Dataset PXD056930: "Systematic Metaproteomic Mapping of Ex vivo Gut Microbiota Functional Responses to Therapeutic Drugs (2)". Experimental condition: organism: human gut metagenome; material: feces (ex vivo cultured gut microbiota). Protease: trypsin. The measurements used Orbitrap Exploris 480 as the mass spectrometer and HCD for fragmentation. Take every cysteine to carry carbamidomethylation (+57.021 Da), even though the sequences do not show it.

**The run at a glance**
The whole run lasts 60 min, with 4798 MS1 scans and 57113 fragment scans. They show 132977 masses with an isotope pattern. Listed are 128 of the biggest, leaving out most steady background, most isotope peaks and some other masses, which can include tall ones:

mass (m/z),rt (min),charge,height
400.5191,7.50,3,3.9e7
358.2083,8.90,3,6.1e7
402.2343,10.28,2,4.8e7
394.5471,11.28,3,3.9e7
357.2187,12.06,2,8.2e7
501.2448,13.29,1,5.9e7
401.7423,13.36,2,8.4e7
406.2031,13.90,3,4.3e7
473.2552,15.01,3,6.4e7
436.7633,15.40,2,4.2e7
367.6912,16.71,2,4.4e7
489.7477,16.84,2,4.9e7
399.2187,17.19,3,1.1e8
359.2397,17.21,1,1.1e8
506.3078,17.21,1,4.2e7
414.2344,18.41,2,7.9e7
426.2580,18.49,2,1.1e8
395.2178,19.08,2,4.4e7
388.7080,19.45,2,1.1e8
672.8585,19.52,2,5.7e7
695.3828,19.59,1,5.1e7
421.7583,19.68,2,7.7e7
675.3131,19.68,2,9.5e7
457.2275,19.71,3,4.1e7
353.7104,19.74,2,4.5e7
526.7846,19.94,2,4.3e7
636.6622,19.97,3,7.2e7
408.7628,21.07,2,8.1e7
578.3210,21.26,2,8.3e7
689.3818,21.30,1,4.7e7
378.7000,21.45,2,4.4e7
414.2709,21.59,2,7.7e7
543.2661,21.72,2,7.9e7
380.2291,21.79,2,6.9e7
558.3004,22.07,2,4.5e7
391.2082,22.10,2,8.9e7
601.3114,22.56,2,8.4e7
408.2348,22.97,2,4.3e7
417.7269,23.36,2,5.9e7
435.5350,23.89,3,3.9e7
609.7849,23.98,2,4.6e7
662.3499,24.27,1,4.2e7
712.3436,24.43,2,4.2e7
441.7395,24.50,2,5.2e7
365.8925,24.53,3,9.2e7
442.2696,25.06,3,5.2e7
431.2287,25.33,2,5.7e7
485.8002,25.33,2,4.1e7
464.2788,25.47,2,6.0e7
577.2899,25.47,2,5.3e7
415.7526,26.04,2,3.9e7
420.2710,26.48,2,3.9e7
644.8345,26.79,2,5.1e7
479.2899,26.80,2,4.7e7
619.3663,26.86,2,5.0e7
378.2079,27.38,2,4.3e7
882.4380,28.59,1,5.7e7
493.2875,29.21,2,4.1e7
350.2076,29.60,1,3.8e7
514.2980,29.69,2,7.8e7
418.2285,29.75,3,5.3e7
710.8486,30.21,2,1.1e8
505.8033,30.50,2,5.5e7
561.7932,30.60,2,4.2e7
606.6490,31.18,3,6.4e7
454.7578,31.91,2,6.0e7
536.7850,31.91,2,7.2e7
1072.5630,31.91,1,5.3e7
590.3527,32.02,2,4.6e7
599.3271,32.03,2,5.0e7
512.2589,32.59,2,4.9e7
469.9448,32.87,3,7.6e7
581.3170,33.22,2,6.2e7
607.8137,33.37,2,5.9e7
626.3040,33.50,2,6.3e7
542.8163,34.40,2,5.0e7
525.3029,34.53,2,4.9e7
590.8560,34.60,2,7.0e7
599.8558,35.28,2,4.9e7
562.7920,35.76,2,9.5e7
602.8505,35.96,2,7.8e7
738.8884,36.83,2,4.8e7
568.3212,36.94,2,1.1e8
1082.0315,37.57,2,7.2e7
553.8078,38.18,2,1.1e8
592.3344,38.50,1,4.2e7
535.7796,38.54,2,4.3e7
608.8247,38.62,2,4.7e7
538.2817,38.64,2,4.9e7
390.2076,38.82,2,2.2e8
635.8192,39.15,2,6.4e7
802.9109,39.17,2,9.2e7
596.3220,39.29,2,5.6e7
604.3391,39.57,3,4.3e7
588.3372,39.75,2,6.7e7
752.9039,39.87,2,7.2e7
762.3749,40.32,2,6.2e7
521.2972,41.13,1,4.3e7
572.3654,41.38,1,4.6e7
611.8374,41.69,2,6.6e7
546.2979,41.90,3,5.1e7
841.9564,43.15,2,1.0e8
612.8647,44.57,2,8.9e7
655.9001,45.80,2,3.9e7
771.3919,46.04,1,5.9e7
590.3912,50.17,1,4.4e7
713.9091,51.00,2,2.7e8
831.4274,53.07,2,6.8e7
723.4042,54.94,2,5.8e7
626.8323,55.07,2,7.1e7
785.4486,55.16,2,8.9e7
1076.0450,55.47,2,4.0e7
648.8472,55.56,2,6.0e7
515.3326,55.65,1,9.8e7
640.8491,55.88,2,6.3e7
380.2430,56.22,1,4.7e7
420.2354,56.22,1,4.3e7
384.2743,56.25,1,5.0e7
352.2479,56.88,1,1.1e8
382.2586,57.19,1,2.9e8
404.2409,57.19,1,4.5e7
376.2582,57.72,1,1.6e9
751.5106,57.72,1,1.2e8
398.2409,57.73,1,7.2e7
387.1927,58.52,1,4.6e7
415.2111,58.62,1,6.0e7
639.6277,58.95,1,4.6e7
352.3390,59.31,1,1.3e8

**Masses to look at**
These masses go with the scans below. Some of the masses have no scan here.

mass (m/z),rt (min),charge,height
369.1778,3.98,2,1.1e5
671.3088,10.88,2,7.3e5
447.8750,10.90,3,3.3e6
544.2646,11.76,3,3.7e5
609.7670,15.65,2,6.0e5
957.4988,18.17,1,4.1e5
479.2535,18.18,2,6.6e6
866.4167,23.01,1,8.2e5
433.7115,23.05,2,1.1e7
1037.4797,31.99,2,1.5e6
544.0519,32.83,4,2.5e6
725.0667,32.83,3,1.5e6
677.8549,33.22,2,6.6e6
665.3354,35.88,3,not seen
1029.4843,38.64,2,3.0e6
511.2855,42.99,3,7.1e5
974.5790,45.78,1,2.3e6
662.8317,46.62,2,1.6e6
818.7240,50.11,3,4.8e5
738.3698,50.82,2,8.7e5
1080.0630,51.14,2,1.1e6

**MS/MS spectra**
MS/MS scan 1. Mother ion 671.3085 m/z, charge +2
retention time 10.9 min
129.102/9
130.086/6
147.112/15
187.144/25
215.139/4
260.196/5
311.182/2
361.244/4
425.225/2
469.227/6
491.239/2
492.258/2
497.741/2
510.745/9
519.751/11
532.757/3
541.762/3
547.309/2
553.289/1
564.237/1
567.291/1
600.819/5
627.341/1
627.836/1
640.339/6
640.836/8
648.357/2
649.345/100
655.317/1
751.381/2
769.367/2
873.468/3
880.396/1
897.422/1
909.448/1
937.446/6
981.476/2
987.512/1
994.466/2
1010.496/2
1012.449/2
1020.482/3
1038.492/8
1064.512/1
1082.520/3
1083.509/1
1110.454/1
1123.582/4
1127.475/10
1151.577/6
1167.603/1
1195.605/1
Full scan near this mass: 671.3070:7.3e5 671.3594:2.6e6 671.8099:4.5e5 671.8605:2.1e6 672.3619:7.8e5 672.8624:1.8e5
Ranked matches:
1. TIDDQNYCGKK, 99%
What each peak is: 129.10 -> y1-H2O; 130.09 -> y1-NH3; 147.11 -> y1; 187.14 -> a2; 215.14 -> b2; 492.26 -> y4; 564.24 -> y9++; 655.32 -> y5; 769.37 -> y6; 880.40 -> y7-NH3; 897.42 -> y7; 1012.45 -> y8; 1110.45 -> y9-NH3; 1127.48 -> y9

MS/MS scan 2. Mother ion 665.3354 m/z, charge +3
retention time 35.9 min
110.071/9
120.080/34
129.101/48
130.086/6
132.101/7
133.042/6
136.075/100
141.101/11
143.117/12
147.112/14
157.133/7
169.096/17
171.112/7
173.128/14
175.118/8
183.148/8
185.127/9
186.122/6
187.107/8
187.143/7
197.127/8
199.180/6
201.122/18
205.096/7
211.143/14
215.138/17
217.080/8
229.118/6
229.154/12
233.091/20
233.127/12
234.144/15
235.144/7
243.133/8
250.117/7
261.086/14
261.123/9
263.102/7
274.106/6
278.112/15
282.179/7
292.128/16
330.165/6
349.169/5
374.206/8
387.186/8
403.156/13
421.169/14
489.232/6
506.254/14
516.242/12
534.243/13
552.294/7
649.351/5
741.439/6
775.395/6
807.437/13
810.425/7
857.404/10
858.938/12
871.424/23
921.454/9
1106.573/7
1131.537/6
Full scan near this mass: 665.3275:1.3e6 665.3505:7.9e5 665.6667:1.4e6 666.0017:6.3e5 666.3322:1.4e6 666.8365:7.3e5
Ranked matches:
1. YNPALEAEGKNPFTLDSK, 90%
What each peak is: 120.08 -> F immonium; 129.10 -> y1-H2O; 130.09 -> y1-NH3; 136.08 -> Y immonium; 147.11 -> y1; 234.14 -> y2; 250.12 -> a2; 261.09 -> b2-NH3; 278.11 -> b2; 282.18 -> int(PAL); 330.17 -> int(TLD); 349.17 -> y3; 810.43 -> y15++; 858.94 -> y16++; 921.45 -> y8; 1106.57 -> y10

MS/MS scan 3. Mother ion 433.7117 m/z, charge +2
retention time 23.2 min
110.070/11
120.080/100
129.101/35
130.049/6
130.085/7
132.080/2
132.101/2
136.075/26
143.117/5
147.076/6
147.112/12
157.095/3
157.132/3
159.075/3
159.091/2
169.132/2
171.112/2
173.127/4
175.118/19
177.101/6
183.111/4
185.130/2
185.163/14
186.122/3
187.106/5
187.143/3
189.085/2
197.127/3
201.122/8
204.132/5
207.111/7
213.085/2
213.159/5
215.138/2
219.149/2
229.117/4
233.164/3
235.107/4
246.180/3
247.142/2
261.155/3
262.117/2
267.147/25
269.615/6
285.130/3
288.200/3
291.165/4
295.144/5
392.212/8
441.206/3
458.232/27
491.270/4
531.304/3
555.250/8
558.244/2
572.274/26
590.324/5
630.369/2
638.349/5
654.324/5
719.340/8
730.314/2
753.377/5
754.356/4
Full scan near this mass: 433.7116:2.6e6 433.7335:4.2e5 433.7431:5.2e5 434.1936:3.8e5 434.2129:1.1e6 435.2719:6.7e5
Ranked matches:
1. FFNPADR, 90%
What each peak is: 120.08 -> F immonium; 175.12 -> y1; 262.12 -> int(FN); 267.15 -> a2; 295.14 -> b2; 441.21 -> y4-NH3; 458.23 -> y4; 555.25 -> y5-NH3; 572.27 -> y5; 719.34 -> y6

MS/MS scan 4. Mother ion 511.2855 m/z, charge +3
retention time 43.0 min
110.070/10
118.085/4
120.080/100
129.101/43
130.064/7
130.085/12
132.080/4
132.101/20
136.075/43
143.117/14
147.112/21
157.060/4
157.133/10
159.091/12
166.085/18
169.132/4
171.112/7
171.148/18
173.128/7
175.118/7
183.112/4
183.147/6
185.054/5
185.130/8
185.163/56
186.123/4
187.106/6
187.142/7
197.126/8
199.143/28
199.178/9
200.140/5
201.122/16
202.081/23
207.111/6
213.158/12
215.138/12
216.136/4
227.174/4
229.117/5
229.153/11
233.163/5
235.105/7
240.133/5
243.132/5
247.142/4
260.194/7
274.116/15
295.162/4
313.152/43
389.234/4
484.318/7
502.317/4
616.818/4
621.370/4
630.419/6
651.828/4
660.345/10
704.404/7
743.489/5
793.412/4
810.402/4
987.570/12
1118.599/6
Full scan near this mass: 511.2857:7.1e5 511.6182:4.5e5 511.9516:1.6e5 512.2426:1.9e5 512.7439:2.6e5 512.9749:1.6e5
Ranked matches:
1. VISNMDEIKELIK, 99%
What each peak is: 129.10 -> y1-H2O; 130.09 -> y1-NH3; 147.11 -> y1; 185.16 -> a2; 187.14 -> y3++; 213.16 -> b2; 260.19 -> y2; 484.32 -> y4-H2O; 502.32 -> y4; 616.82 -> y10++; 630.42 -> y5; 651.83 -> y11-NH3++; 660.35 -> y11++; 743.49 -> y6; 987.57 -> y8; 1118.60 -> y9

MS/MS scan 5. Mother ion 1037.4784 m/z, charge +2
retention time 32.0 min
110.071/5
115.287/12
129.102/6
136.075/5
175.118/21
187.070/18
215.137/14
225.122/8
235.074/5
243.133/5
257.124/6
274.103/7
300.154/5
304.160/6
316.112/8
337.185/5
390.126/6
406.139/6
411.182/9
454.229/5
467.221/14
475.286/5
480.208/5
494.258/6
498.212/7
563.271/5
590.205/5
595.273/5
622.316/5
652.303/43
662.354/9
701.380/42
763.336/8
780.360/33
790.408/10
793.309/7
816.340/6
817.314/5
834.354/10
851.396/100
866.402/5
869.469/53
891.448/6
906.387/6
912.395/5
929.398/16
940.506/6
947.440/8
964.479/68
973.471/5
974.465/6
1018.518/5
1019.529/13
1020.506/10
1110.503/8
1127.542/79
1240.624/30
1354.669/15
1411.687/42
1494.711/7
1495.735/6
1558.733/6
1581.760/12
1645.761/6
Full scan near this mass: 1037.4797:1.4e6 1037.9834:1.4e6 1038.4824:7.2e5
Ranked matches:
1. ELGESM(ox)GNLYIAQGQYER, 99%
What each peak is: 136.08 -> Y immonium; 175.12 -> y1; 187.07 -> int(GE); 215.14 -> a2; 225.12 -> b2-H2O; 235.07 -> int(SM(ox)); 243.13 -> b2; 257.12 -> int(AQG); 274.10 -> int(GES); 300.15 -> b3; 304.16 -> y2; 406.14 -> int(SM(ox)GN); 411.18 -> b4-H2O; 467.22 -> y3; 498.21 -> b5-H2O; 652.30 -> y5; 763.34 -> y6-NH3; 780.36 -> y6; 851.40 -> y7; 929.40 -> b9-H2O; 964.48 -> y8; 1127.54 -> y9; 1240.62 -> y10; 1354.67 -> y11; 1411.69 -> y12; 1558.73 -> y13; 1581.76 -> y14-CH4SO; 1645.76 -> y14

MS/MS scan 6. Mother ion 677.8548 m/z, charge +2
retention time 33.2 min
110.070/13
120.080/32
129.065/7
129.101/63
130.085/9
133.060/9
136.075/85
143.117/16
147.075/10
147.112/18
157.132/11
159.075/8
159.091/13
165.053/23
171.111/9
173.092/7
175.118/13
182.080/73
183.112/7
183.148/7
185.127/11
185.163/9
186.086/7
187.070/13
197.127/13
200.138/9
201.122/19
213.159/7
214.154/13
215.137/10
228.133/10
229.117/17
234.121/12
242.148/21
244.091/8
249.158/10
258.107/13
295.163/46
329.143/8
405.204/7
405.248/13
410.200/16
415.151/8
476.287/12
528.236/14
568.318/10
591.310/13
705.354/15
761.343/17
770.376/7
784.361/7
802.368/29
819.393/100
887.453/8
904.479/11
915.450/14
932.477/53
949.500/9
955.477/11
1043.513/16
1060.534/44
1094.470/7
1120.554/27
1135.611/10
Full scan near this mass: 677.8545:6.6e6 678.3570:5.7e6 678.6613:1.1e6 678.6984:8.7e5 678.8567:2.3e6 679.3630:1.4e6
Ranked matches:
1. KYIADNNIQLY, 99%
What each peak is: 136.08 -> Y immonium; 157.13 -> int(IA-CO); 159.08 -> int(AD-CO); 182.08 -> y1; 185.13 -> int(IA); 187.07 -> int(AD); 200.14 -> int(NI-CO); 214.15 -> int(IQ-CO); 228.13 -> int(NI); 242.15 -> int(IQ); 295.16 -> y2; 405.25 -> b3; 410.20 -> b7++; 415.15 -> int(ADNN); 476.29 -> b4; 591.31 -> b5; 705.35 -> b6; 802.37 -> b7-NH3; 819.39 -> b7; 904.48 -> a8; 915.45 -> b8-NH3; 932.48 -> b8; 1043.51 -> b9-NH3; 1060.53 -> b9

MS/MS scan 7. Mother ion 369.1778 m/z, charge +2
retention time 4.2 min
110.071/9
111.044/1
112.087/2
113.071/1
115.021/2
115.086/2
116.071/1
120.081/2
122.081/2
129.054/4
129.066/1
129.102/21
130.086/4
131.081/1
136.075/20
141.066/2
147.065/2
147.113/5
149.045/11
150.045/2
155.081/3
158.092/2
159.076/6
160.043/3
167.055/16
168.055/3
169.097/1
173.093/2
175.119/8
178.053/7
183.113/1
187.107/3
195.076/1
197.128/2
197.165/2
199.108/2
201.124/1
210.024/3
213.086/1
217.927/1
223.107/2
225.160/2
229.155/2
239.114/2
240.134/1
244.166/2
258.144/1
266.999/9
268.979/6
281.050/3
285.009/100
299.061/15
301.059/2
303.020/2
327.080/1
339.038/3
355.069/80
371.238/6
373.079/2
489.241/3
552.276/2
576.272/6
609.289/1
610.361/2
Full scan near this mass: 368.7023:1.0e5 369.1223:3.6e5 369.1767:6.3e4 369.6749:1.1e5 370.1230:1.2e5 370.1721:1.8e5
Ranked matches: not identified

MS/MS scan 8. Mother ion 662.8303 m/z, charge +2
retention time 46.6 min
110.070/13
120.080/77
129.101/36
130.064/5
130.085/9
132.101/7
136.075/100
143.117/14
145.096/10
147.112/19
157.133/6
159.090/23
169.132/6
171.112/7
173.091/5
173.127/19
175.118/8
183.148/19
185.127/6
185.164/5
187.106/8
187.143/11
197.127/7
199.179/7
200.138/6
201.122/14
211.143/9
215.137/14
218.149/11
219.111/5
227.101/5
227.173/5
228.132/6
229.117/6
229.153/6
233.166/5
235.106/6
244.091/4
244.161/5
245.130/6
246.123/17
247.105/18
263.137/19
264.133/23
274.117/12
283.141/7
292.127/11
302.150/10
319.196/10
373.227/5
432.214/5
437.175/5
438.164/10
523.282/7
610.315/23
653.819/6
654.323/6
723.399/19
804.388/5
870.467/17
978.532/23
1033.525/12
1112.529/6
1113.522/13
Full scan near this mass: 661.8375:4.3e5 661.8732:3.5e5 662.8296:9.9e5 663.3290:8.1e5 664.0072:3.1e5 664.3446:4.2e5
Ranked matches:
1. QYYFLSGFTAK, 99%
What each peak is: 120.08 -> F immonium; 129.10 -> y1-H2O; 130.09 -> y1-NH3; 136.08 -> Y immonium; 145.10 -> int(TA-CO); 147.11 -> y1; 173.09 -> int(TA); 200.14 -> y2-H2O; 201.12 -> y2-NH3; 218.15 -> y2; 264.13 -> a2; 274.12 -> b2-H2O; 292.13 -> b2; 319.20 -> y3; 437.18 -> b3-H2O; 438.16 -> b3-NH3; 523.28 -> y5; 610.32 -> y6; 653.82 -> precursor-H2O++; 654.32 -> precursor-H2O++ iso1; 723.40 -> y7; 870.47 -> y8; 1033.53 -> y9

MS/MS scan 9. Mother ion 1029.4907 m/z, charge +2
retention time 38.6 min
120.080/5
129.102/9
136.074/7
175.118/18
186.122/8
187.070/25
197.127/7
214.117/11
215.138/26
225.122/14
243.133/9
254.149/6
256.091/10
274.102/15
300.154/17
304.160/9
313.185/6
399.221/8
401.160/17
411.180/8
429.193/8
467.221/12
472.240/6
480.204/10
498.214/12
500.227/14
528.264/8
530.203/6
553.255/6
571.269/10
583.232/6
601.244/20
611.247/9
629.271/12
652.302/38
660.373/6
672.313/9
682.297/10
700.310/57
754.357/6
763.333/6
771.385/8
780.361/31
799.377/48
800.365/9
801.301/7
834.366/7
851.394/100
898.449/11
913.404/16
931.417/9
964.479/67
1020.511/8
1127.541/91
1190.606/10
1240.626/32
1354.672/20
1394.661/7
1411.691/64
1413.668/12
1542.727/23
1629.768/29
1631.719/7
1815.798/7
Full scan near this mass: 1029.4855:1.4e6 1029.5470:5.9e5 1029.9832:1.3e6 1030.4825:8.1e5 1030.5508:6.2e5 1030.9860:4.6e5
Compared with scan 5, this peptide measures about 15.98 Da lighter. The peaks in common include that scan's y5, y6, y7, y8, y9, y10, y11 and y12. Moved by the same mass: scan 5's y13 to 1542.73, y14 to 1629.77.
Ranked matches:
1. ELGESMGNLYIAQGQYER, 90%
What each peak is: 136.07 -> Y immonium; 175.12 -> y1; 187.07 -> int(GE); 215.14 -> a2; 225.12 -> b2-H2O; 243.13 -> b2; 256.09 -> int(GES-H2O); 274.10 -> int(GES); 300.15 -> b3; 304.16 -> y2; 313.19 -> int(IAQ); 429.19 -> b4; 467.22 -> y3; 498.21 -> b5-H2O; 652.30 -> y5; 763.33 -> y6-NH3; 780.36 -> y6; 801.30 -> b8-NH3; 834.37 -> y7-NH3; 851.39 -> y7; 913.40 -> b9-H2O; 931.42 -> b9; 964.48 -> y8; 1127.54 -> y9; 1240.63 -> y10; 1354.67 -> y11; 1394.66 -> y12-NH3; 1411.69 -> y12; 1542.73 -> y13; 1629.77 -> y14

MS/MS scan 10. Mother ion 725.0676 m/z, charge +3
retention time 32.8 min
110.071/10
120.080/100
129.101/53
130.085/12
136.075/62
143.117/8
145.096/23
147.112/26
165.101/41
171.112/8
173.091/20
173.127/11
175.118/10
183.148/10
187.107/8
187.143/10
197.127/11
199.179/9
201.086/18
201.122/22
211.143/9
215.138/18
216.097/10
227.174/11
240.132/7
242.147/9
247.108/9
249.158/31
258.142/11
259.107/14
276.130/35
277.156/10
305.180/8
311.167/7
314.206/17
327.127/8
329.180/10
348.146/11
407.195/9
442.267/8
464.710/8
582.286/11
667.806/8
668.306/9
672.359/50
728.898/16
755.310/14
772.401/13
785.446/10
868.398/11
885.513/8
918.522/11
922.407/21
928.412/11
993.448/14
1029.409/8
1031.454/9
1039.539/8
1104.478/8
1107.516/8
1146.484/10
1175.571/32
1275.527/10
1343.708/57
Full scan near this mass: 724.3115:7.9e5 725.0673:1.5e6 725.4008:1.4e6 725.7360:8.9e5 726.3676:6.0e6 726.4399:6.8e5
Ranked matches:
1. FQQSILLPDNVEKDKISAK, 90%
What each peak is: 120.08 -> F immonium; 129.10 -> y1-H2O; 130.09 -> y1-NH3; 147.11 -> y1; 201.12 -> y2-NH3; 259.11 -> b2-NH3; 276.13 -> b2; 305.18 -> y3; 311.17 -> int(QSI-H2O); 314.21 -> int(SIL); 327.13 -> int(PDN); 329.18 -> int(QSI); 442.27 -> int(QSIL); 672.36 -> y12++; 728.90 -> y13++; 785.45 -> y14++; 918.52 -> y8; 1343.71 -> y12

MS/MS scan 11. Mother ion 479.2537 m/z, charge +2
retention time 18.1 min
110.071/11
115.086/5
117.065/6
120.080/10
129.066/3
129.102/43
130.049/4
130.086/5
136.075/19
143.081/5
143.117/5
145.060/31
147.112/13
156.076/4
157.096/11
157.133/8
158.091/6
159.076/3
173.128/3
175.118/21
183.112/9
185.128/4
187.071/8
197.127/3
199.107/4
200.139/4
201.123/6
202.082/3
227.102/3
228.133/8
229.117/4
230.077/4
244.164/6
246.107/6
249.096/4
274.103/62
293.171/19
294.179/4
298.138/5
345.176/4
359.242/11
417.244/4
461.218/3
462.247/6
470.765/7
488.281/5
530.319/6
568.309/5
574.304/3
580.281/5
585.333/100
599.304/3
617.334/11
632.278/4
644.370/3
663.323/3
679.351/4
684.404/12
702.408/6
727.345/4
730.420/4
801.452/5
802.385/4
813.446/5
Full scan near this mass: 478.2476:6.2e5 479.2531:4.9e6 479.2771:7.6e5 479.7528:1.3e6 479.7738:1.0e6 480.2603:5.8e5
Ranked matches:
1. SGEVPEAIR, 99%
What each peak is: 117.07 -> a2; 145.06 -> b2; 157.13 -> int(AI-CO); 158.09 -> y1-NH3; 159.08 -> int(GE-CO); 175.12 -> y1; 185.13 -> int(AI); 187.07 -> int(GE); 197.13 -> int(VP); 199.11 -> int(PE-CO); 201.12 -> int(EV-CO); 227.10 -> int(PE); 229.12 -> int(EV); 246.11 -> a3; 274.10 -> b3; 293.17 -> y5++; 298.14 -> int(PEA); 359.24 -> y3; 488.28 -> y4; 568.31 -> y5-NH3; 585.33 -> y5; 684.40 -> y6; 813.45 -> y7

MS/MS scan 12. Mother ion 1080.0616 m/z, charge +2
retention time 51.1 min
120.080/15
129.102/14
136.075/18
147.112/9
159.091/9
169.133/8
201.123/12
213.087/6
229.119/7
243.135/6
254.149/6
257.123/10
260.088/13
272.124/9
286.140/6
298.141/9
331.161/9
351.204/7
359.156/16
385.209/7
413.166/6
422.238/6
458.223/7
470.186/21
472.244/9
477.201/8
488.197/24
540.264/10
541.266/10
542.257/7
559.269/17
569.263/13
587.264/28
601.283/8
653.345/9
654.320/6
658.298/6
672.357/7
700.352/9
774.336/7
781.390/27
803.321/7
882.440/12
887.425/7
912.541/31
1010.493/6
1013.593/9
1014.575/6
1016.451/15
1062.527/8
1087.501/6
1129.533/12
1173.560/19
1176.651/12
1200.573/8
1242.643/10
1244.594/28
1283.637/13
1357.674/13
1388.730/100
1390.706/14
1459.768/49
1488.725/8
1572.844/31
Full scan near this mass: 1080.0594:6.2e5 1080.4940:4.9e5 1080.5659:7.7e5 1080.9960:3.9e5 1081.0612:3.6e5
Ranked matches:
1. EVSDGVIAPDYTPEALEILK, 90%
What each peak is: 129.10 -> y1-H2O; 136.08 -> Y immonium; 147.11 -> y1; 201.12 -> a2; 213.09 -> int(PD); 229.12 -> b2; 243.14 -> int(LE); 260.09 -> int(SDG); 272.12 -> int(DGV); 298.14 -> b3-H2O; 359.16 -> int(VSDG); 385.21 -> int(DGVI); 413.17 -> b4-H2O; 470.19 -> b5-H2O; 477.20 -> int(PDYT); 488.20 -> b5; 540.26 -> int(PEALE); 559.27 -> a6; 587.26 -> b6; 672.36 -> a7; 700.35 -> b7; 912.54 -> y8; 1013.59 -> y9; 1176.65 -> y10; 1388.73 -> y12; 1459.77 -> y13; 1572.84 -> y14

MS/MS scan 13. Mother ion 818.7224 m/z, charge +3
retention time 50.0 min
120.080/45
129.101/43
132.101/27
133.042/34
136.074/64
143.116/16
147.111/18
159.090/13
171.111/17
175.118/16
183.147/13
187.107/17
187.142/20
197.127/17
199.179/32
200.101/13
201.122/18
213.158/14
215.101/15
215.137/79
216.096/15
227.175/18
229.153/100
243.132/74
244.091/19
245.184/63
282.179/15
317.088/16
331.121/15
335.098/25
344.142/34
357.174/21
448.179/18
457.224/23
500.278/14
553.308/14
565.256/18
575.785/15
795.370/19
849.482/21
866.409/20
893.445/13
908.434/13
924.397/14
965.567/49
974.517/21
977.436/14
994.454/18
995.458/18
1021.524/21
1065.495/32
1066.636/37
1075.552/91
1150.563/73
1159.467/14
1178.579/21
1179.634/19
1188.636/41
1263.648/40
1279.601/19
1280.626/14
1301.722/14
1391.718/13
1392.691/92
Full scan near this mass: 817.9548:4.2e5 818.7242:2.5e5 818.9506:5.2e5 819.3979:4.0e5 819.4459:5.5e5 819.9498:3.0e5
Ranked matches:
1. TNDAAGDGTTTATVLAQAMVTEGMK, 90%
What each peak is: 129.10 -> y1-H2O; 147.11 -> y1; 216.10 -> b2; 331.12 -> b3; 565.26 -> y5; 795.37 -> y7; 866.41 -> y8; 977.44 -> y9-NH3; 994.45 -> y9; 995.46 -> y9 iso1; 1065.50 -> y10; 1159.47 -> b13-H2O; 1178.58 -> y11

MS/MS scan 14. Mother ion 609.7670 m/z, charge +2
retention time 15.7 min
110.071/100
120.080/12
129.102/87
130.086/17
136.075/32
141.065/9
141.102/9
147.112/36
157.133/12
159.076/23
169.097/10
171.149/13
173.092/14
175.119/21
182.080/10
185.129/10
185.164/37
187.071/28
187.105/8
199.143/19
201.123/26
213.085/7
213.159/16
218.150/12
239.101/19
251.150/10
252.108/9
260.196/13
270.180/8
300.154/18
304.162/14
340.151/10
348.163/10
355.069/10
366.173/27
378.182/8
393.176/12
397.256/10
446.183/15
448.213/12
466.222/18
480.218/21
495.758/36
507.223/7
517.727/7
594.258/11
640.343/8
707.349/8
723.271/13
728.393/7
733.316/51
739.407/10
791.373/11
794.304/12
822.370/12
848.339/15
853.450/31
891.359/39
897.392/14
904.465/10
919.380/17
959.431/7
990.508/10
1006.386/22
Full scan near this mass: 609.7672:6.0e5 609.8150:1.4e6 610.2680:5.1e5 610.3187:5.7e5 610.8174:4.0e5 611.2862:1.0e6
Ranked matches:
1. GEIADPEECAK, 99%
What each peak is: 129.10 -> y1-H2O; 130.09 -> y1-NH3; 147.11 -> y1; 159.08 -> a2; 187.07 -> b2; 201.12 -> y2-NH3; 218.15 -> y2; 300.15 -> b3; 378.18 -> y3; 507.22 -> y4; 733.32 -> y6; 848.34 -> y7; 919.38 -> y8

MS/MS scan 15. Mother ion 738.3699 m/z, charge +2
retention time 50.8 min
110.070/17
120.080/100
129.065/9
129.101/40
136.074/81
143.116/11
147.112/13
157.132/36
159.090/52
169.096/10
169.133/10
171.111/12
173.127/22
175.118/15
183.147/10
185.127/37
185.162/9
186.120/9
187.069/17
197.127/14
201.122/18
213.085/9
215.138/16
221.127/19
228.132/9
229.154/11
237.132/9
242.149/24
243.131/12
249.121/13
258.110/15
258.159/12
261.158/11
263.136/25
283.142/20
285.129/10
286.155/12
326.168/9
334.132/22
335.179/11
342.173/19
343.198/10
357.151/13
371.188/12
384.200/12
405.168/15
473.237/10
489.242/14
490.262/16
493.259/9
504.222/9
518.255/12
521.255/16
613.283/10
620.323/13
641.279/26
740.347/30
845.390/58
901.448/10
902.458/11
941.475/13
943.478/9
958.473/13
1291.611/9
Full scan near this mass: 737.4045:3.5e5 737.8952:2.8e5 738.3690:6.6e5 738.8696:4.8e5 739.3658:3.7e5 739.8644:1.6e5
Ranked matches:
1. IAGEFLPCVFHVS, 99%
What each peak is: 110.07 -> H immonium; 120.08 -> F immonium; 157.13 -> a2; 185.13 -> b2; 242.15 -> b3; 342.17 -> y3; 371.19 -> b4; 384.20 -> int(VFH); 489.24 -> y4; 490.26 -> a5; 504.22 -> int(PCVF); 518.26 -> b5; 641.28 -> int(PCVFH); 740.35 -> int(PCVFHV); 845.39 -> y7; 958.47 -> y8; 1291.61 -> y11

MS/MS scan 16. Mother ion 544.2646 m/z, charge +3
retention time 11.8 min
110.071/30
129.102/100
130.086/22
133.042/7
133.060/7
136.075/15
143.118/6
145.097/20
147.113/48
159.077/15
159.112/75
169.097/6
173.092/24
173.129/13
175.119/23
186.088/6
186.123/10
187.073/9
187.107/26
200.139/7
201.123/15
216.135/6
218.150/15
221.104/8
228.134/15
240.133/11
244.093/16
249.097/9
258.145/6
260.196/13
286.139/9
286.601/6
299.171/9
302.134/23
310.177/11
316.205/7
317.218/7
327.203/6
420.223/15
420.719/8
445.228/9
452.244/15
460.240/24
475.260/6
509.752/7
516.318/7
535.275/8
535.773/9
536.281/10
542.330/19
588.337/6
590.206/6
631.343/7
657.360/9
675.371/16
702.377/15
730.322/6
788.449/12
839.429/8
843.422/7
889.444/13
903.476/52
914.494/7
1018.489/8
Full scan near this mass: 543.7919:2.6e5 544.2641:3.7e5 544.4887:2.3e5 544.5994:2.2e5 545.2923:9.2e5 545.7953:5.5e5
Ranked matches:
1. DANAQIEN(deam)GNKAAGTR, 55%
2. DANAQIENGN(deam)KAAGTR, 5%
These differ only in where the modification sits.
What each peak is, taking the likeliest candidate: 159.08 -> a2; 175.12 -> y1; 187.07 -> b2; 445.23 -> y9++; 475.26 -> y5; 509.75 -> y10++; 889.44 -> y9; 1018.49 -> y10

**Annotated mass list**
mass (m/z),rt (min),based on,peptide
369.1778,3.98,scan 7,unknown
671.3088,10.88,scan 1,TIDDQNYCGKK
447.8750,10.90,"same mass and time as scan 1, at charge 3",TIDDQNYCGKK
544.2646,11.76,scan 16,DANAQIEN(deam)GNKAAGTR (uncertain)
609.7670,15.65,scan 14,GEIADPEECAK
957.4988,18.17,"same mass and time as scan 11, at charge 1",SGEVPEAIR
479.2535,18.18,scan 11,SGEVPEAIR
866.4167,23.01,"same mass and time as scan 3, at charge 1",FFNPADR
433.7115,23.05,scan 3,FFNPADR
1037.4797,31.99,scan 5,ELGESM(ox)GNLYIAQGQYER
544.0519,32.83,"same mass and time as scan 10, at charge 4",FQQSILLPDNVEKDKISAK
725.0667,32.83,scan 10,FQQSILLPDNVEKDKISAK
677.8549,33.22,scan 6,KYIADNNIQLY
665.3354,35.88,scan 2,YNPALEAEGKNPFTLDSK
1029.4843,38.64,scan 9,ELGESMGNLYIAQGQYER
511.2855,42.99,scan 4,VISNMDEIKELIK
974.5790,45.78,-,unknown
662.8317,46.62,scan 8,QYYFLSGFTAK
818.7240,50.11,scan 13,TNDAAGDGTTTATVLAQAMVTEGMK
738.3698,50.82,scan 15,IAGEFLPCVFHVS
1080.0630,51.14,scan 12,EVSDGVIAPDYTPEALEILK